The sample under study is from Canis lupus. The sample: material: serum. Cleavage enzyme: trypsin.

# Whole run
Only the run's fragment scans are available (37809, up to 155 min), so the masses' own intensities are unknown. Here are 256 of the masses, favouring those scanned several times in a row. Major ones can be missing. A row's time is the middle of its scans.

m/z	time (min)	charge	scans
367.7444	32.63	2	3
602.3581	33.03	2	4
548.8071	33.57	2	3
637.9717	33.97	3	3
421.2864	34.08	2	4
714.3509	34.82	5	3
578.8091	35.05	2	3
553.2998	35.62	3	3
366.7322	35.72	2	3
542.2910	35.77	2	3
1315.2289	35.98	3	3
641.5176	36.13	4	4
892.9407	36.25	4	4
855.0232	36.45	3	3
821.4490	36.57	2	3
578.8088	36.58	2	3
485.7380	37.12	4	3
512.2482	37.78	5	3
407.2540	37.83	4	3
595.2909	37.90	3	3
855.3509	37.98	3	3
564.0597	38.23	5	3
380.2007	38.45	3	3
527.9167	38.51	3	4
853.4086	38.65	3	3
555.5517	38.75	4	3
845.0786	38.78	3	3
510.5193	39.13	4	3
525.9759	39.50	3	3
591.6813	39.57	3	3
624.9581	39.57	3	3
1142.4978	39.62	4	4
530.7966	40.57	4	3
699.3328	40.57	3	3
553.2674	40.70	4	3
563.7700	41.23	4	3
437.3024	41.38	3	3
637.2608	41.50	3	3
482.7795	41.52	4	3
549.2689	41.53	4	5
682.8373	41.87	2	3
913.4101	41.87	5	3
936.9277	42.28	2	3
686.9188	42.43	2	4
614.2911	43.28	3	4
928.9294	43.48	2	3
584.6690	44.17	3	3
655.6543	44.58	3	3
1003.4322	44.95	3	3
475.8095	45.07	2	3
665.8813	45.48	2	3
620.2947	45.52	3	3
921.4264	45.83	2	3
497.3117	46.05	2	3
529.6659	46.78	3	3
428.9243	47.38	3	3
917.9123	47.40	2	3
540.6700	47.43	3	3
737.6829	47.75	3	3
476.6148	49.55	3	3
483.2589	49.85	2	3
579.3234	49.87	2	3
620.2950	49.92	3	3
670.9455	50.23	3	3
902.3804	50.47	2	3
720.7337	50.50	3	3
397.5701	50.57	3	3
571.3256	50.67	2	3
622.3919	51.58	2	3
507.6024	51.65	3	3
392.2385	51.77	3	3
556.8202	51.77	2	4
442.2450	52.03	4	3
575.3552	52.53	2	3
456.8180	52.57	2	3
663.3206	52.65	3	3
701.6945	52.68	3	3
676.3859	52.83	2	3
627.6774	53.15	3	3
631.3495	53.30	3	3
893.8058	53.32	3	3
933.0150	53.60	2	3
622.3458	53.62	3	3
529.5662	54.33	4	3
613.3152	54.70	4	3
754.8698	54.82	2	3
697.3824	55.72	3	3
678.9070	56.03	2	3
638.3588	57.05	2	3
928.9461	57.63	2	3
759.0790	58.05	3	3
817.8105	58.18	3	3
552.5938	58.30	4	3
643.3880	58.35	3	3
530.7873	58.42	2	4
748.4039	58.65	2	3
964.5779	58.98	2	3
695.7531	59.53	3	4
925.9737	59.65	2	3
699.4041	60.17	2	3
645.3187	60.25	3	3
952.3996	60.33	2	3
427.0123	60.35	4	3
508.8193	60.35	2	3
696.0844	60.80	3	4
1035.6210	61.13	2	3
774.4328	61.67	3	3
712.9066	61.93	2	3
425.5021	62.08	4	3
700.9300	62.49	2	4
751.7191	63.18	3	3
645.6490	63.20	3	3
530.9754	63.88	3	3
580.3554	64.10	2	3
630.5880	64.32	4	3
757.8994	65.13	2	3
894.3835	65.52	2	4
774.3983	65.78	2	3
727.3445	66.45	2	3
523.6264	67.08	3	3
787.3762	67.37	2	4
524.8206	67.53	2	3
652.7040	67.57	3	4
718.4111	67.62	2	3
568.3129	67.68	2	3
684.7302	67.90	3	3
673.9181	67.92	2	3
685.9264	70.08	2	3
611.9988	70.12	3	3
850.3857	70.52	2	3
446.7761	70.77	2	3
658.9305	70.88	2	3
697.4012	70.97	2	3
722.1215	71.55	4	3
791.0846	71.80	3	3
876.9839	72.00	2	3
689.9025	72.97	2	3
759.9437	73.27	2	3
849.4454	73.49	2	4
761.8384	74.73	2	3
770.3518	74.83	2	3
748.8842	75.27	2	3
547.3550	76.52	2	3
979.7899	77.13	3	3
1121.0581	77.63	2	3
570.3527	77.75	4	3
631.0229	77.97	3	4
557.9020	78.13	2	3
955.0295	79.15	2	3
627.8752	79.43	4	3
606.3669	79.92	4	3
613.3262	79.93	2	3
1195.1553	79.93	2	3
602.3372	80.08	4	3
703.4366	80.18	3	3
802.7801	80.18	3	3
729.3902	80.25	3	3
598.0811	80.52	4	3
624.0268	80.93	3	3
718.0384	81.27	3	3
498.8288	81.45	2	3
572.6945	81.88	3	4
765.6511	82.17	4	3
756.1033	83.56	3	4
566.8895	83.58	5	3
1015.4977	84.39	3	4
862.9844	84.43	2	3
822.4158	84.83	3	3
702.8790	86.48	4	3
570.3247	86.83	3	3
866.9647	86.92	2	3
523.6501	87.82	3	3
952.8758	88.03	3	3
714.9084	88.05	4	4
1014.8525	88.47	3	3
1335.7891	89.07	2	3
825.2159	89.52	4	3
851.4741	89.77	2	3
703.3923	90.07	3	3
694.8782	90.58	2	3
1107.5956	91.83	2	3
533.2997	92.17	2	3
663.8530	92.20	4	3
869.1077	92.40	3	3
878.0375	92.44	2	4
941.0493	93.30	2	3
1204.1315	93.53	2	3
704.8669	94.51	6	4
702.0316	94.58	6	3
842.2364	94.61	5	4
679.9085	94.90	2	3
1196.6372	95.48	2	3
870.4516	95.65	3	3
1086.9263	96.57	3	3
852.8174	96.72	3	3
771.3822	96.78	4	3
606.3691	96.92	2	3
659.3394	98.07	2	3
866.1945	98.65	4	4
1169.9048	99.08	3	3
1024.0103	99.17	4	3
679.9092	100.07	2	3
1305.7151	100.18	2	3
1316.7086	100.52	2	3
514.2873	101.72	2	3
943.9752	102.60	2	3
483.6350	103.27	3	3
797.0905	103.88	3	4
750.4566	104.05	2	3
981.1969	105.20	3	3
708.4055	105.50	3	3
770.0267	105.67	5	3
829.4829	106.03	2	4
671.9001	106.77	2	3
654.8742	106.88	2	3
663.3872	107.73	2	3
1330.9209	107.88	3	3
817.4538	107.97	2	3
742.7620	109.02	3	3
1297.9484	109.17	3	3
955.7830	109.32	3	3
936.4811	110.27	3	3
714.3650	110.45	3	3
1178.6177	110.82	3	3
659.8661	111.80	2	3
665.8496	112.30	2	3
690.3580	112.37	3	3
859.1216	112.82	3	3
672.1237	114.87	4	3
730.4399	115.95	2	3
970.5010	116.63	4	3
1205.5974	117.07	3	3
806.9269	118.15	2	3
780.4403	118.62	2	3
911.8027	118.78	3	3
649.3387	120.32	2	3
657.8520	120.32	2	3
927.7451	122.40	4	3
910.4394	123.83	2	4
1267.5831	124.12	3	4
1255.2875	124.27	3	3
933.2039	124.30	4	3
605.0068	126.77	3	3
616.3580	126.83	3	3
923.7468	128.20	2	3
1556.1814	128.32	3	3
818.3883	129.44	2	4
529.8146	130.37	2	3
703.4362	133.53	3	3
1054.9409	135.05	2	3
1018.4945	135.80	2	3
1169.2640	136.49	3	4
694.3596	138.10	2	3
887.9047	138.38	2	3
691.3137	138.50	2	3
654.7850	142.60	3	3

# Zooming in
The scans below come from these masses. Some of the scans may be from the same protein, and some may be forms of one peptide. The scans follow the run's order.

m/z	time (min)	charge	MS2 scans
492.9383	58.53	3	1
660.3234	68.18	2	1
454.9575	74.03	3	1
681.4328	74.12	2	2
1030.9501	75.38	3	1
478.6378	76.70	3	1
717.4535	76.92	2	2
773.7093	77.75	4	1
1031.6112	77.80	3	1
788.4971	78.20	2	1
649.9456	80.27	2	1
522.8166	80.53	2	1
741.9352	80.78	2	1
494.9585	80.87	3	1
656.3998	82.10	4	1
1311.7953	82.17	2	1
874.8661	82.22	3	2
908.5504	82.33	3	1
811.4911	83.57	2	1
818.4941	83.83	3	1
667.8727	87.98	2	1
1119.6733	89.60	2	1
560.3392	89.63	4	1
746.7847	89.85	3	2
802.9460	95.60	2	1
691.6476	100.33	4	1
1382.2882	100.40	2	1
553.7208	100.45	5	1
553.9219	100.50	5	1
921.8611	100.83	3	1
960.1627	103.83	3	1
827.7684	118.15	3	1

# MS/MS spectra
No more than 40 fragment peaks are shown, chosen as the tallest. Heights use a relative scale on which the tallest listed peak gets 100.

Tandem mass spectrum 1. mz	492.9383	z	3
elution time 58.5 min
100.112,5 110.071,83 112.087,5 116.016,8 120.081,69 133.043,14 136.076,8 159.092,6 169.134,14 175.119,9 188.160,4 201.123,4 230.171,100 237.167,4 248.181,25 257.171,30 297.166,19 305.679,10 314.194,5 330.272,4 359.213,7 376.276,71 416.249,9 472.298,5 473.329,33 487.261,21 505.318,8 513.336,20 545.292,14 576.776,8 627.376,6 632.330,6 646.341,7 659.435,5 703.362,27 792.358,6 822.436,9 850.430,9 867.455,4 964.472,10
Top hit: (+229.16)-WETGFNHK(+229.16) - 99%
Fragment assignments:
| m/z | ion |
|---|---|
| 110.071 | immonium H |
| 120.081 | immonium F |
| 159.092 | immonium W |
| 230.171 | whole tag |
| 257.171 | y2 2+ |
| 305.679 | y3-NH3 2+ |
| 314.194 | y3 2+ |
| 376.276 | y1 |
| 416.249 | b1 |
| 487.261 | p-NH3 3+ |
| 513.336 | y2 |
| 545.292 | b2 |
| 627.376 | y3 |
| 646.341 | b3 |
| 703.362 | b4 |
| 822.436 | a5 |
| 850.430 | b5 |
| 964.472 | b6 |

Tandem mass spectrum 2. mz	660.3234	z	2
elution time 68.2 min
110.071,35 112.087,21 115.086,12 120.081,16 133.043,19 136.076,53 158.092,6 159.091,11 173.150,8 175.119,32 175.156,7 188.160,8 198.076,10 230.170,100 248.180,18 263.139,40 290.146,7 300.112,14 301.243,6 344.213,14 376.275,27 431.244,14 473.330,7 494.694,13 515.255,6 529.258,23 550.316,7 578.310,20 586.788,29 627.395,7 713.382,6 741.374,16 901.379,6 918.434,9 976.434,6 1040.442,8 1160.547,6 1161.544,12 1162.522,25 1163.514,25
Top hit: (+229.16)-NSFYC(+57.02)RPF - 95%
Fragment assignments:
| m/z | ion |
|---|---|
| 112.087 | immonium R-NH3 |
| 120.081 | immonium F |
| 133.043 | immonium C(cam) |
| 136.076 | immonium Y |
| 230.170 | whole tag |
| 263.139 | y2 |
| 344.213 | b1 |
| 431.244 | b2 |
| 529.258 | b6 2+ |
| 550.316 | a3 |
| 578.310 | b3 |
| 713.382 | a4 |
| 741.374 | b4 |
| 976.434 | y7 |

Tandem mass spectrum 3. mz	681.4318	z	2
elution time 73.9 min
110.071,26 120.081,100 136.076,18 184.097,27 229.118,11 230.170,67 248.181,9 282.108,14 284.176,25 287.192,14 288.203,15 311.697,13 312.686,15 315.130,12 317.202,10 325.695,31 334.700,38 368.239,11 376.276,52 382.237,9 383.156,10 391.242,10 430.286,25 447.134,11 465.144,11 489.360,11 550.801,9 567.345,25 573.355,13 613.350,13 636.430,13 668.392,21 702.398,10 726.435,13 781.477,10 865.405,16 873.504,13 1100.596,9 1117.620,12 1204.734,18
Top hit: (+229.16)-GPTQLFIK(+229.16) - 99%
Fragment assignments:
| m/z | ion |
|---|---|
| 120.081 | immonium F |
| 230.170 | whole tag |
| 287.192 | b1 |
| 376.276 | y1 |
| 489.360 | y2 |
| 613.350 | b4 |
| 636.430 | y3 |
| 726.435 | b5 |
| 873.504 | b6 |

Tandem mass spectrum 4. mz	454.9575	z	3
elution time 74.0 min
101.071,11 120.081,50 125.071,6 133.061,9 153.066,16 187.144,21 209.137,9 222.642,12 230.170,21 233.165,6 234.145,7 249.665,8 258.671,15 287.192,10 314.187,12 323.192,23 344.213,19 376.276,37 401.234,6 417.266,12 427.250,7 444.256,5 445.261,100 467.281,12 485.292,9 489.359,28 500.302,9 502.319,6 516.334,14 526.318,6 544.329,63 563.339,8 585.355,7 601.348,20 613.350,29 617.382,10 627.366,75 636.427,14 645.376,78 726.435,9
Top hit: (+229.16)-GPTQLFIK(+229.16) at M+1 - 99%
Fragment assignments:
| m/z | ion |
|---|---|
| 101.071 | immonium Q |
| 120.081 | immonium F |
| 230.170 | whole tag |
| 287.192 | b1 |
| 376.276 | y1 |
| 467.281 | b3-H2O |
| 485.292 | b3 |
| 489.359 | y2 |
| 585.355 | a4 |
| 613.350 | b4 |
| 636.427 | y3 |
| 726.435 | b5 |

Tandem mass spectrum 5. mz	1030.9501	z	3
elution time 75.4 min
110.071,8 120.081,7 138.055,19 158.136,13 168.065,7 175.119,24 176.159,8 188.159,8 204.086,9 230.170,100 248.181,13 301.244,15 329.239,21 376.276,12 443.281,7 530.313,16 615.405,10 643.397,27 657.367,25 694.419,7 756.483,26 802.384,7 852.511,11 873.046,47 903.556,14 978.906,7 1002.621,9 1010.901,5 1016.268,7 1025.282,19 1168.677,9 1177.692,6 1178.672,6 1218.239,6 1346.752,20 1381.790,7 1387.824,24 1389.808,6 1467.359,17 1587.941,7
Top hit: (+229.16)-VNSLIFVQTDK(+229.16)PIYK(+229.16)PGQTVR - 99%
Fragment assignments:
| m/z | ion |
|---|---|
| 120.081 | immonium F |
| 175.119 | y1 |
| 230.170 | whole tag |
| 301.244 | a1 |
| 329.239 | b1 |
| 443.281 | b2 |
| 530.313 | b3 |
| 615.405 | a4 |
| 643.397 | b4 |
| 657.367 | y6 |
| 694.419 | y10 2+ |
| 756.483 | b5 |
| 852.511 | b11 2+ |
| 873.046 | y11 2+ |
| 903.556 | b6 |
| 1002.621 | b7 |
| 1025.282 | p-NH3 3+ |
| 1177.692 | y8 |
| 1346.752 | b10 |
| 1381.790 | y20 2+ |
| 1387.824 | y10 |

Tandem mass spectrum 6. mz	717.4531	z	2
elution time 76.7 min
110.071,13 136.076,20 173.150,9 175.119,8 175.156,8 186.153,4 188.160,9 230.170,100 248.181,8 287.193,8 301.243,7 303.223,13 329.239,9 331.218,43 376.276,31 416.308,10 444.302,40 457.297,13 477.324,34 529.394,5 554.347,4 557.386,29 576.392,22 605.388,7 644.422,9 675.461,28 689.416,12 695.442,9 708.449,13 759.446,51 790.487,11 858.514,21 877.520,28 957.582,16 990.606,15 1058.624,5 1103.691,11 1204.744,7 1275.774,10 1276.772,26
Top hit: (+229.16)-TLLSDVVTK(+229.16) - 99%
Fragment assignments:
| m/z | ion |
|---|---|
| 230.170 | whole tag |
| 303.223 | a1 |
| 331.218 | b1 |
| 376.276 | y1 |
| 416.308 | a2 |
| 444.302 | b2 |
| 477.324 | y2 |
| 529.394 | a3 |
| 557.386 | b3 |
| 576.392 | y3 |
| 644.422 | b4 |
| 675.461 | y4 |
| 708.449 | p-H2O 2+ |
| 759.446 | b5 |
| 790.487 | y5 |
| 858.514 | b6 |
| 877.520 | y6 |
| 957.582 | b7 |
| 990.606 | y7 |
| 1058.624 | b8 |
| 1103.691 | y8 |

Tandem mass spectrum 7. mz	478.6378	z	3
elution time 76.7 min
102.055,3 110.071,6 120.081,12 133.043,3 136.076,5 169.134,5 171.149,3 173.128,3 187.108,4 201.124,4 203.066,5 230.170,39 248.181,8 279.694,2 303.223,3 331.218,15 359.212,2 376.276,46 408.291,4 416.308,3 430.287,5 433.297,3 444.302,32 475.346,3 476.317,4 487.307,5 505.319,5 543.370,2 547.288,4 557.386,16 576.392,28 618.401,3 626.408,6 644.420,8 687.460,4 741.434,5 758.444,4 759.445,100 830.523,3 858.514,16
Same neutral mass as scan 6, at another charge and at about the same time. The peaks in common include scan 6's b1, b2, b3, b4, b5, b6, y1 and y3.
Top hit: (+229.16)-TLLSDVVTK(+229.16) - 98%
Fragment assignments:
| m/z | ion |
|---|---|
| 173.128 | int(LS-CO) |
| 201.124 | int(LS) |
| 203.066 | int(SD) |
| 230.170 | whole tag |
| 279.694 | y3-H2O 2+ |
| 303.223 | a1 |
| 331.218 | b1 |
| 376.276 | y1 |
| 416.308 | a2 |
| 444.302 | b2 |
| 557.386 | b3 |
| 576.392 | y3 |
| 626.408 | b4-H2O |
| 644.420 | b4 |
| 741.434 | b5-H2O |
| 759.445 | b5 |
| 830.523 | a6 |
| 858.514 | b6 |

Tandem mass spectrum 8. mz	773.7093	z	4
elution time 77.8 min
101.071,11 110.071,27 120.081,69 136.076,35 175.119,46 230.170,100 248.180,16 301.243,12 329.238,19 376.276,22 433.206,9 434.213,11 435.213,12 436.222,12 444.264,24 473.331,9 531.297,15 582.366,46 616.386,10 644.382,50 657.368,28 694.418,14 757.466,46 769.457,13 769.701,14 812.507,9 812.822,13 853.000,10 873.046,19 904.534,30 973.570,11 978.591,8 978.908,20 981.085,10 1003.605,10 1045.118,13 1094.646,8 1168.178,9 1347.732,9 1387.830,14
Top hit: (+229.16)-VDSLIFVQTDK(+229.16)PIYK(+229.16)PGQTVR - 99%
Fragment assignments:
| m/z | ion |
|---|---|
| 101.071 | immonium Q |
| 120.081 | immonium F |
| 136.076 | immonium Y |
| 175.119 | y1 |
| 230.170 | whole tag |
| 301.243 | a1 |
| 329.238 | b1 |
| 444.264 | b2 |
| 531.297 | b3 |
| 582.366 | y11 3+ |
| 616.386 | a4 |
| 644.382 | b4 |
| 657.368 | y6 |
| 694.418 | y10 2+ |
| 757.466 | b5 |
| 769.457 | p-NH3 4+ |
| 769.701 | p-NH3 4+ M+1 |
| 853.000 | b11 2+ |
| 873.046 | y11 2+ |
| 904.534 | b6 |
| 981.085 | y13 2+ |
| 1003.605 | b7 |
| 1045.118 | y14 2+ |
| 1094.646 | y15 2+ |
| 1168.178 | y16 2+ |
| 1347.732 | b10 |
| 1387.830 | y10 |

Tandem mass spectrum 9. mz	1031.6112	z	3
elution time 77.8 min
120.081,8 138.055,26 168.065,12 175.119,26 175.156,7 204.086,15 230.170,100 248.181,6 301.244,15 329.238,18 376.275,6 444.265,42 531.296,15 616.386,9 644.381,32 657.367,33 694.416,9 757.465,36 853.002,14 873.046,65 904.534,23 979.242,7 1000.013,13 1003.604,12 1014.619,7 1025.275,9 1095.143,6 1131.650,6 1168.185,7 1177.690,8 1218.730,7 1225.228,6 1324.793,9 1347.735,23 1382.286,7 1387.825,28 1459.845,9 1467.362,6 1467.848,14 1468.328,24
Top hit: (+229.16)-VDSLIFVQTDK(+229.16)PIYK(+229.16)PGQTVR at M+1 - 99%
Fragment assignments:
| m/z | ion |
|---|---|
| 120.081 | immonium F |
| 175.119 | y1 |
| 230.170 | whole tag |
| 301.244 | a1 |
| 329.238 | b1 |
| 444.265 | b2 |
| 531.296 | b3 |
| 616.386 | a4 |
| 644.381 | b4 |
| 657.367 | y6 |
| 694.416 | y10 2+ |
| 757.465 | b5 |
| 853.002 | b11 2+ |
| 873.046 | y11 2+ |
| 904.534 | b6 |
| 1003.604 | b7 |
| 1014.619 | y7 |
| 1025.275 | p-H2O 3+ |
| 1131.650 | b8 |
| 1168.185 | y16 2+ |
| 1177.690 | y8 |
| 1347.735 | b10 |
| 1382.286 | y20 2+ |
| 1387.825 | y10 |

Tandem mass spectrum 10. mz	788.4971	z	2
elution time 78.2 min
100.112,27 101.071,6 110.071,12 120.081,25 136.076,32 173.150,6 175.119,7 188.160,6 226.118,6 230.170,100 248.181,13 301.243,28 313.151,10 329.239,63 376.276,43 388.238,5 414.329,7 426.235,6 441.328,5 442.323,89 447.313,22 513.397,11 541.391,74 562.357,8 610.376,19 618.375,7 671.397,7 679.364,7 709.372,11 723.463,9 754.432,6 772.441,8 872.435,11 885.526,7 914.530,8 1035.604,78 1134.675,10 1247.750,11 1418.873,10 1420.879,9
Top hit: (+229.16)-VLVPSQLYAK(+229.16) - 99%
Fragment assignments:
| m/z | ion |
|---|---|
| 101.071 | immonium Q |
| 136.076 | immonium Y |
| 230.170 | whole tag |
| 301.243 | a1 |
| 313.151 | int(PSQ) |
| 329.239 | b1 |
| 376.276 | y1 |
| 414.329 | a2 |
| 426.235 | int(PSQL) |
| 442.323 | b2 |
| 447.313 | y2 |
| 513.397 | a3 |
| 541.391 | b3 |
| 610.376 | y3 |
| 723.463 | y4 |
| 1035.604 | y7 |
| 1134.675 | y8 |
| 1247.750 | y9 |

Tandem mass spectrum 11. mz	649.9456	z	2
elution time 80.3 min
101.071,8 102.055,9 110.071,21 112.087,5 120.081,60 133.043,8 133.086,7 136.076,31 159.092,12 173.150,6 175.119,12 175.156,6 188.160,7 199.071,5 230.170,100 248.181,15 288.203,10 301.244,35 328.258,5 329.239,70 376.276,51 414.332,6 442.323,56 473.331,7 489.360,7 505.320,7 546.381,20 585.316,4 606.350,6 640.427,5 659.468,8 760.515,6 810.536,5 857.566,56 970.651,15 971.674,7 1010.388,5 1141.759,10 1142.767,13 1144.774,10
Top hit: (+229.16)-VLPTLGIK(+229.16) - 99%
Fragment assignments:
| m/z | ion |
|---|---|
| 230.170 | whole tag |
| 301.244 | a1 |
| 329.239 | b1 |
| 376.276 | y1 |
| 414.332 | a2 |
| 442.323 | b2 |
| 489.360 | y2 |
| 546.381 | y3 |
| 640.427 | b4 |
| 659.468 | y4 |
| 760.515 | y5 |
| 810.536 | b6 |
| 857.566 | y6 |
| 970.651 | y7 |

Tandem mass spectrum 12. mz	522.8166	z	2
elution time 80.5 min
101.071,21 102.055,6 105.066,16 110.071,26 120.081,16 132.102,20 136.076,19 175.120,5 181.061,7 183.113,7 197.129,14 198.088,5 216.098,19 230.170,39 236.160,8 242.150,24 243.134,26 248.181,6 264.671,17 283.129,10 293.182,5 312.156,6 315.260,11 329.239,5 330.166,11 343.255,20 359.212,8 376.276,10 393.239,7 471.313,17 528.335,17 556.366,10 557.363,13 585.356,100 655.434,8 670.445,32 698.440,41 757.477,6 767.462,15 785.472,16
Top hit: (+229.16)-LQGGLSQL - 99%
Fragment assignments:
| m/z | ion |
|---|---|
| 101.071 | immonium Q |
| 132.102 | y1 |
| 198.088 | int(SQ-H2O) |
| 216.098 | int(SQ) |
| 230.170 | whole tag |
| 242.150 | y2-H2O |
| 243.134 | y2-NH3 |
| 315.260 | a1 |
| 330.166 | y3-NH3 |
| 343.255 | b1 |
| 471.313 | b2 |
| 528.335 | b3 |
| 557.363 | a4 |
| 585.356 | b4 |
| 670.445 | a5 |
| 698.440 | b5 |
| 757.477 | a6 |
| 767.462 | b6-H2O |
| 785.472 | b6 |

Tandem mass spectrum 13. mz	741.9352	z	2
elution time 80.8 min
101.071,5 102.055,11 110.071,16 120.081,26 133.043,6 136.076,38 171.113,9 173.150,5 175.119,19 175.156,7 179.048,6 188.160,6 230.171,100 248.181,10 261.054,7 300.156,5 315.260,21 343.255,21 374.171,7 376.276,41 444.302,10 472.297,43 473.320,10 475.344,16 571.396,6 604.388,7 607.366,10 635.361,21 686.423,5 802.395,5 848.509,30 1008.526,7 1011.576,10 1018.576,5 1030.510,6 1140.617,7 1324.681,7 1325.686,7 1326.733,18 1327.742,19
Top hit: (+229.16)-IEYPFEVK(+229.16) - 99%
Fragment assignments:
| m/z | ion |
|---|---|
| 102.055 | immonium E |
| 120.081 | immonium F |
| 136.076 | immonium Y |
| 230.171 | whole tag |
| 315.260 | a1 |
| 343.255 | b1 |
| 374.171 | int(PFE) |
| 376.276 | y1 |
| 444.302 | a2 |
| 472.297 | b2 |
| 475.344 | y2 |
| 604.388 | y3 |
| 607.366 | a3 |
| 635.361 | b3 |
| 848.509 | y5 |
| 1008.526 | b6 |
| 1011.576 | y6 |
| 1140.617 | y7 |

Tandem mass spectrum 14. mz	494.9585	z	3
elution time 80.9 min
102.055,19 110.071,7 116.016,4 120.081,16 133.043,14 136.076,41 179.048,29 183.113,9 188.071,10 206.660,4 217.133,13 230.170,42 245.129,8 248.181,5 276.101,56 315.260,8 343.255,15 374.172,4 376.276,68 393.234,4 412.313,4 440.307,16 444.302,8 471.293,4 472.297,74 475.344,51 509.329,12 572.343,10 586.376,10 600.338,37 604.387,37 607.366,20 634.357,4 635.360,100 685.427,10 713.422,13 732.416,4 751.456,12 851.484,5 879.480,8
The same neutral mass as scan 13, at another charge and at about the same time. Recurring here: scan 13's b1, b2, b3, y1, y2 and y3.
Top hit: (+229.16)-IEYPFEVK(+229.16) - 99%
Fragment assignments:
| m/z | ion |
|---|---|
| 102.055 | immonium E |
| 120.081 | immonium F |
| 136.076 | immonium Y |
| 217.133 | int(PF-CO) |
| 230.170 | whole tag |
| 245.129 | int(PF) |
| 315.260 | a1 |
| 343.255 | b1 |
| 374.172 | int(PFE) |
| 376.276 | y1 |
| 444.302 | a2 |
| 472.297 | b2 |
| 475.344 | y2 |
| 586.376 | y3-H2O |
| 604.387 | y3 |
| 607.366 | a3 |
| 635.360 | b3 |
| 732.416 | b4 |
| 751.456 | y4 |
| 851.484 | a5 |
| 879.480 | b5 |

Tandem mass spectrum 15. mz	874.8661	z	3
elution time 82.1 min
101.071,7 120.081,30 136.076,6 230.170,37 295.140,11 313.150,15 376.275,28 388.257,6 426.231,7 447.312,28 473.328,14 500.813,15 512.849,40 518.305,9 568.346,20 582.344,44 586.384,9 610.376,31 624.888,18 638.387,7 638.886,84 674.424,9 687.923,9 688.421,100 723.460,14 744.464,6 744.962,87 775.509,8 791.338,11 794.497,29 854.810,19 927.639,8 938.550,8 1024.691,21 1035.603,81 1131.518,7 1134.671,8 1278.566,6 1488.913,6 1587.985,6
Relative to scan 10, this peptide measures about 1046.60 Da heavier. The peaks in common include scan 10's y1, y2, y3, y4, y7 and y8. Shifted by that mass: that scan's b2 to 1488.913 (b9 here), b3 to 1587.985 (b10 here).
Top hit: (+229.16)-TSK(+229.16)PQYLVLVPSQLYAK(+229.16) - 99%
Fragment assignments:
| m/z | ion |
|---|---|
| 101.071 | immonium Q |
| 136.076 | immonium Y |
| 230.170 | whole tag |
| 295.140 | int(PSQ-H2O) |
| 313.150 | int(PSQ) |
| 376.275 | y1 |
| 388.257 | b3 2+ |
| 426.231 | int(PSQL) |
| 447.312 | y2 |
| 500.813 | b5 2+ |
| 518.305 | y7 2+ |
| 582.344 | b6 2+ |
| 610.376 | y3 |
| 638.886 | b7 2+ |
| 688.421 | b8 2+ |
| 723.460 | y4 |
| 744.962 | b9 2+ |
| 775.509 | b3 |
| 794.497 | b10 2+ |
| 938.550 | y6 |
| 1035.603 | y7 |
| 1134.671 | y8 |
| 1488.913 | b9 |
| 1587.985 | b10 |

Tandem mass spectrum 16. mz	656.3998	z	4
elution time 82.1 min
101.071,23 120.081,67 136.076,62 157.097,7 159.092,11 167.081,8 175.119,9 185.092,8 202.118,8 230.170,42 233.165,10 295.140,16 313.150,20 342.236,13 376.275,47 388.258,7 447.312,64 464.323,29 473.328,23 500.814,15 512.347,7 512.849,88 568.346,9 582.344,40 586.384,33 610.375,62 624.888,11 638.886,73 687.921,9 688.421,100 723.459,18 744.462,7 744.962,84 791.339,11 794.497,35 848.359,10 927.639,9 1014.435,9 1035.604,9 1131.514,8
The same neutral mass as scan 15, at another charge and at about the same time. Shared peaks include that scan's b8 2+, b9 2+, b10 2+, y1, y2, y3, y4 and y7.
Top hit: (+229.16)-TSK(+229.16)PQYLVLVPSQLYAK(+229.16) - 99%
Fragment assignments:
| m/z | ion |
|---|---|
| 101.071 | immonium Q |
| 136.076 | immonium Y |
| 157.097 | int(PS-CO) |
| 167.081 | int(PS-H2O) |
| 185.092 | int(PS) |
| 230.170 | whole tag |
| 295.140 | int(PSQ-H2O) |
| 313.150 | int(PSQ) |
| 376.275 | y1 |
| 388.258 | b3 2+ |
| 447.312 | y2 |
| 500.814 | b5 2+ |
| 582.344 | b6 2+ |
| 610.375 | y3 |
| 638.886 | b7 2+ |
| 688.421 | b8 2+ |
| 723.459 | y4 |
| 744.962 | b9 2+ |
| 794.497 | b10 2+ |
| 1035.604 | y7 |

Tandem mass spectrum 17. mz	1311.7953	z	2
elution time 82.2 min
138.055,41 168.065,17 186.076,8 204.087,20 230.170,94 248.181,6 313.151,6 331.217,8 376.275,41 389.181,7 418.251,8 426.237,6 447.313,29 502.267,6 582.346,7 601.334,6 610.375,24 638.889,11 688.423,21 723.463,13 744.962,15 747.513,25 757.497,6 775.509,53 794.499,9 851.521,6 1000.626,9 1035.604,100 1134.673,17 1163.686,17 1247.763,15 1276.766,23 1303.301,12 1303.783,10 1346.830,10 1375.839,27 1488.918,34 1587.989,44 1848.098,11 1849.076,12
Same neutral mass as scan 15, in a different charge state and at about the same time. Shared peaks include that scan's b10, b10 2+, y1, y2, y3, y4, y7 and y8.
Top hit: (+229.16)-TSK(+229.16)PQYLVLVPSQLYAK(+229.16) - 99%
Fragment assignments:
| m/z | ion |
|---|---|
| 230.170 | whole tag |
| 313.151 | int(PSQ) |
| 331.217 | b1 |
| 376.275 | y1 |
| 389.181 | int(PQY) |
| 418.251 | b2 |
| 426.237 | int(PSQL) |
| 447.313 | y2 |
| 502.267 | int(PQYL) |
| 601.334 | int(PQYLV) |
| 610.375 | y3 |
| 688.423 | b8 2+ |
| 723.463 | y4 |
| 744.962 | b9 2+ |
| 747.513 | a3 |
| 757.497 | b3-H2O |
| 775.509 | b3 |
| 794.499 | b10 2+ |
| 851.521 | y5 |
| 1000.626 | b5 |
| 1035.604 | y7 |
| 1134.673 | y8 |
| 1163.686 | b6 |
| 1247.763 | y9 |
| 1276.766 | b7 |
| 1346.830 | y10 |
| 1375.839 | b8 |
| 1488.918 | b9 |
| 1587.989 | b10 |
| 1848.098 | y14 |

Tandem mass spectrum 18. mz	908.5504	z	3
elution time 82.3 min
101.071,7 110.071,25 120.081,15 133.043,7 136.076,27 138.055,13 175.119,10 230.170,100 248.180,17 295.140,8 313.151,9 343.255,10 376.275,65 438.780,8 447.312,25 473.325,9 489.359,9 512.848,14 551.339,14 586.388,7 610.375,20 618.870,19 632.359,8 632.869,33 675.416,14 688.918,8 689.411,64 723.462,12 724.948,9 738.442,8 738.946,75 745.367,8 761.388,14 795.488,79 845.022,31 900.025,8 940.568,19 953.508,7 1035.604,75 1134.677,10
Against scan 15, this peptide measures about 101.05 Da heavier. Recurring here: scan 15's y1, y2, y3, y4, y7 and y8. Moved by the same mass, divided by the ion's charge: scan 15's b3 2+ to 438.780 (b4 2+ here), b5 2+ to 551.339 (b6 2+ here), b6 2+ to 632.869 (b7 2+ here), b7 2+ to 689.411 (b8 2+ here), b8 2+ to 738.946 (b9 2+ here).
Top hit: (+229.16)-TTSK(+229.16)PQYLVLVPSQLYAK(+229.16) - 99%
Fragment assignments:
| m/z | ion |
|---|---|
| 101.071 | immonium Q |
| 136.076 | immonium Y |
| 230.170 | whole tag |
| 295.140 | int(PSQ-H2O) |
| 313.151 | int(PSQ) |
| 376.275 | y1 |
| 438.780 | b4 2+ |
| 447.312 | y2 |
| 551.339 | b6 2+ |
| 610.375 | y3 |
| 632.869 | b7 2+ |
| 689.411 | b8 2+ |
| 723.462 | y4 |
| 738.946 | b9 2+ |
| 795.488 | b10 2+ |
| 845.022 | b11 2+ |
| 1035.604 | y7 |
| 1134.677 | y8 |

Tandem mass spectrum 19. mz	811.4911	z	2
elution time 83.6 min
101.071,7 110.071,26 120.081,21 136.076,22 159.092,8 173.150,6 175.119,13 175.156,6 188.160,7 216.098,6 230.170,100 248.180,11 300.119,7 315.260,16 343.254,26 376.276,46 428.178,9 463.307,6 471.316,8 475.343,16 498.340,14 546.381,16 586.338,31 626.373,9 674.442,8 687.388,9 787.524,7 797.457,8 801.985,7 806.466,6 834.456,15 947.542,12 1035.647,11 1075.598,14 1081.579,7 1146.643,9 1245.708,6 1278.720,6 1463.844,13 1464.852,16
Top hit: (+229.16)-LQDTFLQAVK(+229.16) at M+1 - 99%
Fragment assignments:
| m/z | ion |
|---|---|
| 101.071 | immonium Q |
| 120.081 | immonium F |
| 230.170 | whole tag |
| 315.260 | a1 |
| 343.254 | b1 |
| 376.276 | y1 |
| 471.316 | b2 |
| 475.343 | y2 |
| 546.381 | y3 |
| 586.338 | b3 |
| 674.442 | y4 |
| 687.388 | b4 |
| 787.524 | y5 |
| 801.985 | p-H2O 2+ |
| 806.466 | a5 |
| 834.456 | b5 |
| 947.542 | b6 |
| 1035.647 | y7 |
| 1075.598 | b7 |
| 1146.643 | b8 |
| 1245.708 | b9 |
| 1278.720 | y9 |

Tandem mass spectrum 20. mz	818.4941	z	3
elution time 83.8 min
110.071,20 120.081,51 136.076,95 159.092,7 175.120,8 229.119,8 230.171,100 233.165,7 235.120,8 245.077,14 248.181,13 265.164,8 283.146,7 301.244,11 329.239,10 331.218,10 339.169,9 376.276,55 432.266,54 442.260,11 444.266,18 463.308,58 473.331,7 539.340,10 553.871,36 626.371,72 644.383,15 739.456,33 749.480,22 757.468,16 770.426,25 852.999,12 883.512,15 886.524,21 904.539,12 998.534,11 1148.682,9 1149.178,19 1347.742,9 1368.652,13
Relative to scan 8, the neutral mass is about 638.35 Da lighter. Recurring here: that scan's b1, b2, b4, b5, b6, b10 and b11 2+. Shifted by that mass, divided by the ion's charge: that scan's y10 to 749.480 (y4 here), y11 2+ to 553.871 (y5 2+ here).
Top hit: (+229.16)-VDSLIFVQTDK(+229.16)PIYK(+229.16) - 98%
Fragment assignments:
| m/z | ion |
|---|---|
| 120.081 | immonium F |
| 136.076 | immonium Y |
| 230.171 | whole tag |
| 301.244 | a1 |
| 329.239 | b1 |
| 376.276 | y1 |
| 444.266 | b2 |
| 539.340 | y2 |
| 553.871 | y5 2+ |
| 626.371 | b4-H2O |
| 644.383 | b4 |
| 739.456 | b5-H2O |
| 749.480 | y4 |
| 757.468 | b5 |
| 852.999 | b11 2+ |
| 886.524 | b6-H2O |
| 904.539 | b6 |
| 1347.742 | b10 |

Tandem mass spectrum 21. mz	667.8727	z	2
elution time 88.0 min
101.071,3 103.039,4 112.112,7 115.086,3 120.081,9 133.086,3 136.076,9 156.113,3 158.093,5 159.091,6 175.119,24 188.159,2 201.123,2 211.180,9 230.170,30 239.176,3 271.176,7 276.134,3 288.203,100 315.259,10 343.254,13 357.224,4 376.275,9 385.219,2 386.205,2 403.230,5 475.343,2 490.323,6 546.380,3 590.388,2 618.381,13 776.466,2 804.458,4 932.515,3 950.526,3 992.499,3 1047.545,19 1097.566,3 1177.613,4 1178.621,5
Top hit: (+229.16)-IFQWQN(+0.98)LR - 99%
Fragment assignments:
| m/z | ion |
|---|---|
| 101.071 | immonium Q |
| 120.081 | immonium F |
| 158.093 | y1-NH3 |
| 159.091 | immonium W |
| 175.119 | y1 |
| 230.170 | whole tag |
| 271.176 | y2-NH3 |
| 276.134 | int(FQ) |
| 288.203 | y2 |
| 315.259 | a1 |
| 343.254 | b1 |
| 385.219 | y3-H2O |
| 386.205 | y3-NH3 |
| 403.230 | y3 |
| 490.323 | b2 |
| 590.388 | a3 |
| 618.381 | b3 |
| 776.466 | a4 |
| 804.458 | b4 |
| 932.515 | b5 |
| 992.499 | y7 |
| 1047.545 | b6 |

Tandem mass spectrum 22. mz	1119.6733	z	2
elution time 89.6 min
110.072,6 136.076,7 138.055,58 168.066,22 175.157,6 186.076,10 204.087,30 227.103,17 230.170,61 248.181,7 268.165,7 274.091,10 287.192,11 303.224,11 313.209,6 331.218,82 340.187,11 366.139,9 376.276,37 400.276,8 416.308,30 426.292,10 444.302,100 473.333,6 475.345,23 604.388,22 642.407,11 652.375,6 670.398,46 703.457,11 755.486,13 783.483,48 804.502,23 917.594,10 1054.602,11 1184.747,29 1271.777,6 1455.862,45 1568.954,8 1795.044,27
Top hit: (+229.16)-TIPELPSSPGLITVEVK(+229.16) - 99%
Fragment assignments:
| m/z | ion |
|---|---|
| 227.103 | int(PE) |
| 230.170 | whole tag |
| 268.165 | int(PGL) |
| 303.224 | a1 |
| 331.218 | b1 |
| 340.187 | int(IPE) |
| 376.276 | y1 |
| 416.308 | a2 |
| 426.292 | b2-H2O |
| 444.302 | b2 |
| 475.345 | y2 |
| 604.388 | y3 |
| 642.407 | a4 |
| 670.398 | b4 |
| 703.457 | y4 |
| 755.486 | a5 |
| 783.483 | b5 |
| 804.502 | y5 |
| 917.594 | y6 |
| 1054.602 | b8 |
| 1184.747 | y9 |
| 1271.777 | y10 |
| 1455.862 | y12 |
| 1568.954 | y13 |
| 1795.044 | y15 |

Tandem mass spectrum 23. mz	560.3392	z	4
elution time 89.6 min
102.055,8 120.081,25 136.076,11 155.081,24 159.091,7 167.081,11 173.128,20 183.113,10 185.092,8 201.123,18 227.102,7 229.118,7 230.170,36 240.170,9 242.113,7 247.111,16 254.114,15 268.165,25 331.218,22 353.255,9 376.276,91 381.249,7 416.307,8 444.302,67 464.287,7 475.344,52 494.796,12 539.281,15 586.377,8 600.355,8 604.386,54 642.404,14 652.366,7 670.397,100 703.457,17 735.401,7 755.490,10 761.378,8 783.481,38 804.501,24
The same neutral mass as scan 22, at another charge and at about the same time. Recurring here: that scan's b2, b4, b5, y1, y2, y3, y4 and y5.
Top hit: (+229.16)-TIPELPSSPGLITVEVK(+229.16) - 99%
Fragment assignments:
| m/z | ion |
|---|---|
| 102.055 | immonium E |
| 155.081 | int(PG) |
| 167.081 | int(PS-H2O) |
| 173.128 | int(TV-CO) |
| 183.113 | int(TV-H2O) |
| 185.092 | int(PS) |
| 201.123 | int(TV) |
| 227.102 | int(PE) |
| 229.118 | int(VE) |
| 230.170 | whole tag |
| 242.113 | int(SPG) |
| 268.165 | int(PGL) |
| 331.218 | b1 |
| 376.276 | y1 |
| 381.249 | int(PGLI) |
| 416.307 | a2 |
| 444.302 | b2 |
| 475.344 | y2 |
| 539.281 | int(PSSPGL) |
| 586.377 | y3-H2O |
| 604.386 | y3 |
| 642.404 | a4 |
| 670.397 | b4 |
| 703.457 | y4 |
| 755.490 | a5 |
| 783.481 | b5 |
| 804.501 | y5 |

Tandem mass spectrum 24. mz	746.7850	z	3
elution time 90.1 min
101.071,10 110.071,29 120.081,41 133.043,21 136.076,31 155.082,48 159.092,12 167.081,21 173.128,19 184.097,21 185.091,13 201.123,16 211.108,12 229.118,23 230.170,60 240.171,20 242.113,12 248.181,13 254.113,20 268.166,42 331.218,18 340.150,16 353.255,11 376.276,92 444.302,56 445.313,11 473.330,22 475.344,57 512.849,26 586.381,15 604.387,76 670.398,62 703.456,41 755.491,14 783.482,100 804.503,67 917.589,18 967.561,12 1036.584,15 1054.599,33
The same neutral mass as scan 22, in a different charge state. The peaks in common include that scan's b5, b8, y1, y2, y3, y4, y5 and y6.
Top hit: (+229.16)-TIPELPSSPGLITVEVK(+229.16) - 99%
Fragment assignments:
| m/z | ion |
|---|---|
| 155.082 | int(PG) |
| 167.081 | int(PS-H2O) |
| 173.128 | int(TV-CO) |
| 185.091 | int(PS) |
| 201.123 | int(TV) |
| 211.108 | int(VE-H2O) |
| 229.118 | int(VE) |
| 230.170 | whole tag |
| 242.113 | int(SPG) |
| 268.166 | int(PGL) |
| 331.218 | b1 |
| 376.276 | y1 |
| 444.302 | b2 |
| 475.344 | y2 |
| 586.381 | y3-H2O |
| 604.387 | y3 |
| 670.398 | b4 |
| 703.456 | y4 |
| 755.491 | a5 |
| 783.482 | b5 |
| 804.503 | y5 |
| 917.589 | y6 |
| 967.561 | b7 |
| 1036.584 | b8-H2O |
| 1054.599 | b8 |

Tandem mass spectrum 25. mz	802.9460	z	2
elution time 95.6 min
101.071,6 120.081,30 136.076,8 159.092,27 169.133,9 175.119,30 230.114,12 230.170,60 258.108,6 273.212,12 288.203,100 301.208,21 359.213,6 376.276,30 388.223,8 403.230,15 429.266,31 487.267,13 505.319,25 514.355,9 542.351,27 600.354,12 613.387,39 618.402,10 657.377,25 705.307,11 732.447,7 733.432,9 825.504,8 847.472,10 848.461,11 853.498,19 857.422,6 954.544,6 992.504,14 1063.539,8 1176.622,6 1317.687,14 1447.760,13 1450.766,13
Top hit: (+229.16)-NRIFQWQN(+0.98)LR - 40%
Fragment assignments:
| m/z | ion |
|---|---|
| 101.071 | immonium Q |
| 120.081 | immonium F |
| 159.092 | immonium W |
| 175.119 | y1 |
| 230.170 | whole tag |
| 288.203 | y2 |
| 403.230 | y3 |
| 992.504 | y7 |
| 1317.687 | b8 |

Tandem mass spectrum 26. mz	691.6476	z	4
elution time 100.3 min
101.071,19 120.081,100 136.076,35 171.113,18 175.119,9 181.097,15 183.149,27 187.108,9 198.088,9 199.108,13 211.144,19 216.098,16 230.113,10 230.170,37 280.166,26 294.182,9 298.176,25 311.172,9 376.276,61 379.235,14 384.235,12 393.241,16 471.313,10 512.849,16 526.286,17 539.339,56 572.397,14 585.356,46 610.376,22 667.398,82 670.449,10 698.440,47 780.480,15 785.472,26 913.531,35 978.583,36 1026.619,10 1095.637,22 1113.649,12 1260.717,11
Compared with scan 12, this peptide measures about 1718.94 Da heavier. Recurring here: scan 12's b2, b4, b5 and b6.
Top hit: (+229.16)-LQGGLSQLSFPLSVEPTLGAYK(+229.16) - 99%
Fragment assignments:
| m/z | ion |
|---|---|
| 101.071 | immonium Q |
| 120.081 | immonium F |
| 136.076 | immonium Y |
| 171.113 | int(GL) |
| 181.097 | int(PT-H2O) |
| 183.149 | int(PL-CO) |
| 187.108 | int(SV) |
| 198.088 | int(SQ-H2O) |
| 199.108 | int(PT) |
| 211.144 | int(PL) |
| 216.098 | int(SQ) |
| 230.170 | whole tag |
| 280.166 | int(PLS-H2O) |
| 298.176 | int(PLS) |
| 376.276 | y1 |
| 471.313 | b2 |
| 526.286 | int(PLSVE) |
| 539.339 | y2 |
| 585.356 | b4 |
| 610.376 | y3 |
| 667.398 | y4 |
| 670.449 | a5 |
| 698.440 | b5 |
| 780.480 | y5 |
| 785.472 | b6 |
| 913.531 | b7 |
| 978.583 | y7 |
| 1026.619 | b8 |
| 1095.637 | b9-H2O |
| 1113.649 | b9 |
| 1260.717 | b10 |

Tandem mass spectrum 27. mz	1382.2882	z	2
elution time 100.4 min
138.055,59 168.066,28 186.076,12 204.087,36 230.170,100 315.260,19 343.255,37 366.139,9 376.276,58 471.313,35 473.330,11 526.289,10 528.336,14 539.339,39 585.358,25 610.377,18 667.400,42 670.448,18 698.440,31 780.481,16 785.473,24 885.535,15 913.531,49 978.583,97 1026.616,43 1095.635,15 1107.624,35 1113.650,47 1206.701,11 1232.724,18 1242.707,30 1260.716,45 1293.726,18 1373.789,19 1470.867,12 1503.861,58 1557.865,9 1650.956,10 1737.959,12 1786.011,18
Same neutral mass as scan 26, in a different charge state and at about the same time. The peaks in common include that scan's b9, b10, y1, y2, y3, y4, y5 and y7.
Top hit: (+229.16)-LQGGLSQLSFPLSVEPTLGAYK(+229.16) - 99%
Fragment assignments:
| m/z | ion |
|---|---|
| 230.170 | whole tag |
| 315.260 | a1 |
| 343.255 | b1 |
| 376.276 | y1 |
| 471.313 | b2 |
| 526.289 | int(PLSVE) |
| 528.336 | b3 |
| 539.339 | y2 |
| 585.358 | b4 |
| 610.377 | y3 |
| 667.400 | y4 |
| 670.448 | a5 |
| 698.440 | b5 |
| 780.481 | y5 |
| 785.473 | b6 |
| 885.535 | a7 |
| 913.531 | b7 |
| 978.583 | y7 |
| 1026.616 | b8 |
| 1095.635 | b9-H2O |
| 1107.624 | y8 |
| 1113.650 | b9 |
| 1206.701 | y9 |
| 1232.724 | a10 |
| 1242.707 | b10-H2O |
| 1260.716 | b10 |
| 1293.726 | y10 |
| 1373.789 | p-NH3 2+ |
| 1470.867 | b12 |
| 1503.861 | y12 |
| 1737.959 | y14 |
| 1786.011 | b15 |

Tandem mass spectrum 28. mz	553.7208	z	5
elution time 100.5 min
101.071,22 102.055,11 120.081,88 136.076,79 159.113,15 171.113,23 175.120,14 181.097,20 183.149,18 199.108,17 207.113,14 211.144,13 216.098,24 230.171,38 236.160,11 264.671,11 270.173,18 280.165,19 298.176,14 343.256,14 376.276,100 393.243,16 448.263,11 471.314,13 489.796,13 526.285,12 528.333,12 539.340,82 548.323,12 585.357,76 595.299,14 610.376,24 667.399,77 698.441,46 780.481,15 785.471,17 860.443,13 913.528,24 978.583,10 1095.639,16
Top hit: (+229.16)-LQGGLSQLSFPLSVEPTLGAYK(+229.16) at M+1 - 99%
Fragment assignments:
| m/z | ion |
|---|---|
| 101.071 | immonium Q |
| 102.055 | immonium E |
| 120.081 | immonium F |
| 136.076 | immonium Y |
| 171.113 | int(GL) |
| 181.097 | int(PT-H2O) |
| 183.149 | int(PL-CO) |
| 199.108 | int(PT) |
| 211.144 | int(PL) |
| 216.098 | int(SQ) |
| 230.171 | whole tag |
| 270.173 | y2 2+ |
| 280.165 | int(PLS-H2O) |
| 298.176 | int(PLS) |
| 343.256 | b1 |
| 376.276 | y1 |
| 471.314 | b2 |
| 489.796 | y7 2+ |
| 526.285 | int(PLSVE) |
| 528.333 | b3 |
| 539.340 | y2 |
| 585.357 | b4 |
| 610.376 | y3 |
| 667.399 | y4 |
| 698.441 | b5 |
| 780.481 | y5 |
| 785.471 | b6 |
| 913.528 | b7 |
| 978.583 | y7 |
| 1095.639 | b9-H2O |

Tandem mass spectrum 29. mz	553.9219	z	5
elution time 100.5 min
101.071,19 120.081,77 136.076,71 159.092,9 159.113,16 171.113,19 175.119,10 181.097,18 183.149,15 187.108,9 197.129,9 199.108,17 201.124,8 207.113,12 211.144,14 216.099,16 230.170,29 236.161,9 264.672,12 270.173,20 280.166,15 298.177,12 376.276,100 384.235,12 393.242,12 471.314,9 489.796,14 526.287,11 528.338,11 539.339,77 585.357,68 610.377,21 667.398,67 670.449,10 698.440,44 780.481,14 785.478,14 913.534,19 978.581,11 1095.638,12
Top hit: (+229.16)-LQGGLSQLSFPLSVEPTLGAYK(+229.16) at M+2 - 99%
Fragment assignments:
| m/z | ion |
|---|---|
| 101.071 | immonium Q |
| 120.081 | immonium F |
| 136.076 | immonium Y |
| 159.113 | int(SV-CO) |
| 171.113 | int(GL) |
| 181.097 | int(PT-H2O) |
| 183.149 | int(PL-CO) |
| 187.108 | int(SV) |
| 199.108 | int(PT) |
| 201.124 | int(LS) |
| 211.144 | int(PL) |
| 216.099 | int(SQ) |
| 230.170 | whole tag |
| 270.173 | y2 2+ |
| 280.166 | int(PLS-H2O) |
| 298.177 | int(PLS) |
| 376.276 | y1 |
| 471.314 | b2 |
| 489.796 | y7 2+ |
| 526.287 | int(PLSVE) |
| 528.338 | b3 |
| 539.339 | y2 |
| 585.357 | b4 |
| 610.377 | y3 |
| 667.398 | y4 |
| 670.449 | a5 |
| 698.440 | b5 |
| 780.481 | y5 |
| 785.478 | b6 |
| 913.534 | b7 |
| 978.581 | y7 |
| 1095.638 | b9-H2O |

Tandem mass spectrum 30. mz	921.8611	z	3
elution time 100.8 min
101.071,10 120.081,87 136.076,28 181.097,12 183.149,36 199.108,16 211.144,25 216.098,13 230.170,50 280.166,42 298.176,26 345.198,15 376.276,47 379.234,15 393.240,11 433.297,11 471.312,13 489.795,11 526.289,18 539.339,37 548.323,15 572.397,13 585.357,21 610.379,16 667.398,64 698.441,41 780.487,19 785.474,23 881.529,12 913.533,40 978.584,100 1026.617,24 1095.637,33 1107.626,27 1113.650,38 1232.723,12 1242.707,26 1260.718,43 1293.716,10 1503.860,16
The same neutral mass as scan 26, in a different charge state. The peaks in common include scan 26's b9, b10, y1, y2, y3, y4, y5 and y7.
Top hit: (+229.16)-LQGGLSQLSFPLSVEPTLGAYK(+229.16) - 99%
Fragment assignments:
| m/z | ion |
|---|---|
| 101.071 | immonium Q |
| 120.081 | immonium F |
| 136.076 | immonium Y |
| 181.097 | int(PT-H2O) |
| 183.149 | int(PL-CO) |
| 199.108 | int(PT) |
| 211.144 | int(PL) |
| 216.098 | int(SQ) |
| 230.170 | whole tag |
| 280.166 | int(PLS-H2O) |
| 298.176 | int(PLS) |
| 376.276 | y1 |
| 471.312 | b2 |
| 489.795 | y7 2+ |
| 526.289 | int(PLSVE) |
| 539.339 | y2 |
| 585.357 | b4 |
| 610.379 | y3 |
| 667.398 | y4 |
| 698.441 | b5 |
| 780.487 | y5 |
| 785.474 | b6 |
| 881.529 | y6 |
| 913.533 | b7 |
| 978.584 | y7 |
| 1026.617 | b8 |
| 1095.637 | b9-H2O |
| 1107.626 | y8 |
| 1113.650 | b9 |
| 1232.723 | a10 |
| 1242.707 | b10-H2O |
| 1260.718 | b10 |
| 1293.716 | y10 |
| 1503.860 | y12 |

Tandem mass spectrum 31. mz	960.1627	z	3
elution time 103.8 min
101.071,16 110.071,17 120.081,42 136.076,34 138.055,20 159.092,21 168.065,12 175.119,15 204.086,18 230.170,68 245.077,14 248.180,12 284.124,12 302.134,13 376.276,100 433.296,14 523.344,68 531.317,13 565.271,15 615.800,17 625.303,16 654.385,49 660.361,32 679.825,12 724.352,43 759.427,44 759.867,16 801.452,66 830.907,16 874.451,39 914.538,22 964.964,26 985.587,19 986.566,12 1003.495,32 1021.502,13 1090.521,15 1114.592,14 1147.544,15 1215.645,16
Top hit: (+229.16)-AMVEVDESGTQAAAATEAIFMFK(+229.16) at M+3 - 99%
Fragment assignments:
| m/z | ion |
|---|---|
| 101.071 | immonium Q |
| 120.081 | immonium F |
| 230.170 | whole tag |
| 245.077 | int(DE) |
| 284.124 | int(ATE-H2O) |
| 302.134 | int(ATE) |
| 376.276 | y1 |
| 523.344 | y2 |
| 531.317 | b3 |
| 654.385 | y3 |
| 660.361 | b4 |
| 759.427 | b5 |
| 801.452 | y4 |
| 874.451 | b6 |
| 914.538 | y5 |
| 985.587 | y6 |
| 1003.495 | b7 |
| 1090.521 | b8 |
| 1147.544 | b9 |

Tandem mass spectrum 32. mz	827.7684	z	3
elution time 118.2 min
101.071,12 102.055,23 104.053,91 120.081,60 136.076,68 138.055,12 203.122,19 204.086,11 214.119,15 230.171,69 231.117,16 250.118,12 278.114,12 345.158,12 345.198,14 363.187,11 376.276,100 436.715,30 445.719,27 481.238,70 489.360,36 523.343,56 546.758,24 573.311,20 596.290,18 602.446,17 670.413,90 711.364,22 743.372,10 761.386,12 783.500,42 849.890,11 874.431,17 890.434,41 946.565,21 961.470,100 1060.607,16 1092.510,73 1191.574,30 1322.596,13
Top hit: (+229.16)-DLDSTEAMVMVNYIFFK(+229.16) - 99%
Fragment assignments:
| m/z | ion |
|---|---|
| 102.055 | immonium E |
| 104.053 | immonium M |
| 120.081 | immonium F |
| 136.076 | immonium Y |
| 203.122 | int(MV-CO) |
| 214.119 | int(VN) |
| 230.171 | whole tag |
| 231.117 | int(MV) |
| 250.118 | int(NY-CO) |
| 278.114 | int(NY) |
| 345.158 | int(MVN) |
| 345.198 | b1 |
| 376.276 | y1 |
| 523.343 | y2 |
| 573.311 | b3 |
| 670.413 | y3 |
| 743.372 | b5-H2O |
| 761.386 | b5 |
| 783.500 | y4 |
| 890.434 | b6 |
| 946.565 | y5 |
| 961.470 | b7 |
| 1060.607 | y6 |
| 1092.510 | b8 |
| 1191.574 | b9 |

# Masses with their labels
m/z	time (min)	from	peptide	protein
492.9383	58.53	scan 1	(+229.16)-WETGFNHK(+229.16)	Serpin family A member 5 (A0A8C0N618)
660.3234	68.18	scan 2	(+229.16)-NSFYC(+57.02)RPF	Pregnancy zone protein-like (A0A8C0NZB9)
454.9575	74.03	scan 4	(+229.16)-GPTQLFIK(+229.16) at M+1	Pregnancy zone protein-like (A0A8C0NZB9)
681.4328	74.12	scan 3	(+229.16)-GPTQLFIK(+229.16)	Pregnancy zone protein-like (A0A8C0NZB9)
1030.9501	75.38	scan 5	(+229.16)-VNSLIFVQTDK(+229.16)PIYK(+229.16)PGQTVR	a variant or close relative of Pregnancy zone protein-like (A0A8C0NZB9)
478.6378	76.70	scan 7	(+229.16)-TLLSDVVTK(+229.16)	Pregnancy zone protein-like (A0A8C0NZB9)
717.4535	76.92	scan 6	(+229.16)-TLLSDVVTK(+229.16)	Pregnancy zone protein-like (A0A8C0NZB9)
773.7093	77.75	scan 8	(+229.16)-VDSLIFVQTDK(+229.16)PIYK(+229.16)PGQTVR	Pregnancy zone protein-like (A0A8C0NZB9)
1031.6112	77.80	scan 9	(+229.16)-VDSLIFVQTDK(+229.16)PIYK(+229.16)PGQTVR at M+1	Pregnancy zone protein-like (A0A8C0NZB9)
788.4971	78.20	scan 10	(+229.16)-VLVPSQLYAK(+229.16)	Pregnancy zone protein-like (A0A8C0NZB9)
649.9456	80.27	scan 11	(+229.16)-VLPTLGIK(+229.16)	Serpin family A member 5 (A0A8C0N618)
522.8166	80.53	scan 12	(+229.16)-LQGGLSQL	Pregnancy zone protein-like (A0A8C0NZB9)
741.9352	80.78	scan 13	(+229.16)-IEYPFEVK(+229.16)	a variant or close relative of Pregnancy zone protein-like (A0A8C0NZB9)
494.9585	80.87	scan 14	(+229.16)-IEYPFEVK(+229.16)	a variant or close relative of Pregnancy zone protein-like (A0A8C0NZB9)
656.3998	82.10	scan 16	(+229.16)-TSK(+229.16)PQYLVLVPSQLYAK(+229.16)	Pregnancy zone protein-like (A0A8C0NZB9)
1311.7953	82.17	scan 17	(+229.16)-TSK(+229.16)PQYLVLVPSQLYAK(+229.16)	Pregnancy zone protein-like (A0A8C0NZB9)
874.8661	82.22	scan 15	(+229.16)-TSK(+229.16)PQYLVLVPSQLYAK(+229.16)	Pregnancy zone protein-like (A0A8C0NZB9)
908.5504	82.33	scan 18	(+229.16)-TTSK(+229.16)PQYLVLVPSQLYAK(+229.16)	Pregnancy zone protein-like (A0A8C0NZB9)
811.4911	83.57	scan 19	(+229.16)-LQDTFLQAVK(+229.16) at M+1	Serpin family A member 5 (A0A8C0N618)
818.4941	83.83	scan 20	(+229.16)-VDSLIFVQTDK(+229.16)PIYK(+229.16)	Pregnancy zone protein-like (A0A8C0NZB9)
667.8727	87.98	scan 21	(+229.16)-IFQWQN(+0.98)LR	Pregnancy zone protein-like (A0A8C0NZB9)
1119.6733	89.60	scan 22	(+229.16)-TIPELPSSPGLITVEVK(+229.16)	Pregnancy zone protein-like (A0A8C0NZB9)
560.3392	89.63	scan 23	(+229.16)-TIPELPSSPGLITVEVK(+229.16)	Pregnancy zone protein-like (A0A8C0NZB9)
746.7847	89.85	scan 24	(+229.16)-TIPELPSSPGLITVEVK(+229.16)	Pregnancy zone protein-like (A0A8C0NZB9)
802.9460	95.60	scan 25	(+229.16)-NRIFQWQN(+0.98)LR (only a guess)	Pregnancy zone protein-like (A0A8C0NZB9), if the peptide is right
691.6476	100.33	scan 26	(+229.16)-LQGGLSQLSFPLSVEPTLGAYK(+229.16)	Pregnancy zone protein-like (A0A8C0NZB9)
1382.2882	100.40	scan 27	(+229.16)-LQGGLSQLSFPLSVEPTLGAYK(+229.16)	Pregnancy zone protein-like (A0A8C0NZB9)
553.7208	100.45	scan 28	(+229.16)-LQGGLSQLSFPLSVEPTLGAYK(+229.16) at M+1	Pregnancy zone protein-like (A0A8C0NZB9)
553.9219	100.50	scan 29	(+229.16)-LQGGLSQLSFPLSVEPTLGAYK(+229.16) at M+2	Pregnancy zone protein-like (A0A8C0NZB9)
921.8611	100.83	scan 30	(+229.16)-LQGGLSQLSFPLSVEPTLGAYK(+229.16)	Pregnancy zone protein-like (A0A8C0NZB9)
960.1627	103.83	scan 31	(+229.16)-AMVEVDESGTQAAAATEAIFMFK(+229.16) at M+3	Serpin family A member 5 (A0A8C0N618)
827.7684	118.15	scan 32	(+229.16)-DLDSTEAMVMVNYIFFK(+229.16)	Serpin family A member 5 (A0A8C0N618)

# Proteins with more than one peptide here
- Scans 1, 11, 19, 31 and 32: 5 peptides of Serpin family A member 5 (A0A8C0N618). These scans cover residues 242-251, 291-307, 310-317, 418-425 and 452-474 of its 509 residues.
- Scans 2, 3, 4, 5, 6, 7, 8, 9, 10, 12, 13, 14, 15, 16, 17, 18, 20, 21, 22, 23, 24, 26, 27, 28, 29 and 30: 14 peptides of Pregnancy zone protein-like (LOC611458, A0A8C0NZB9) or of its close relatives. Scan 25 may belong here too.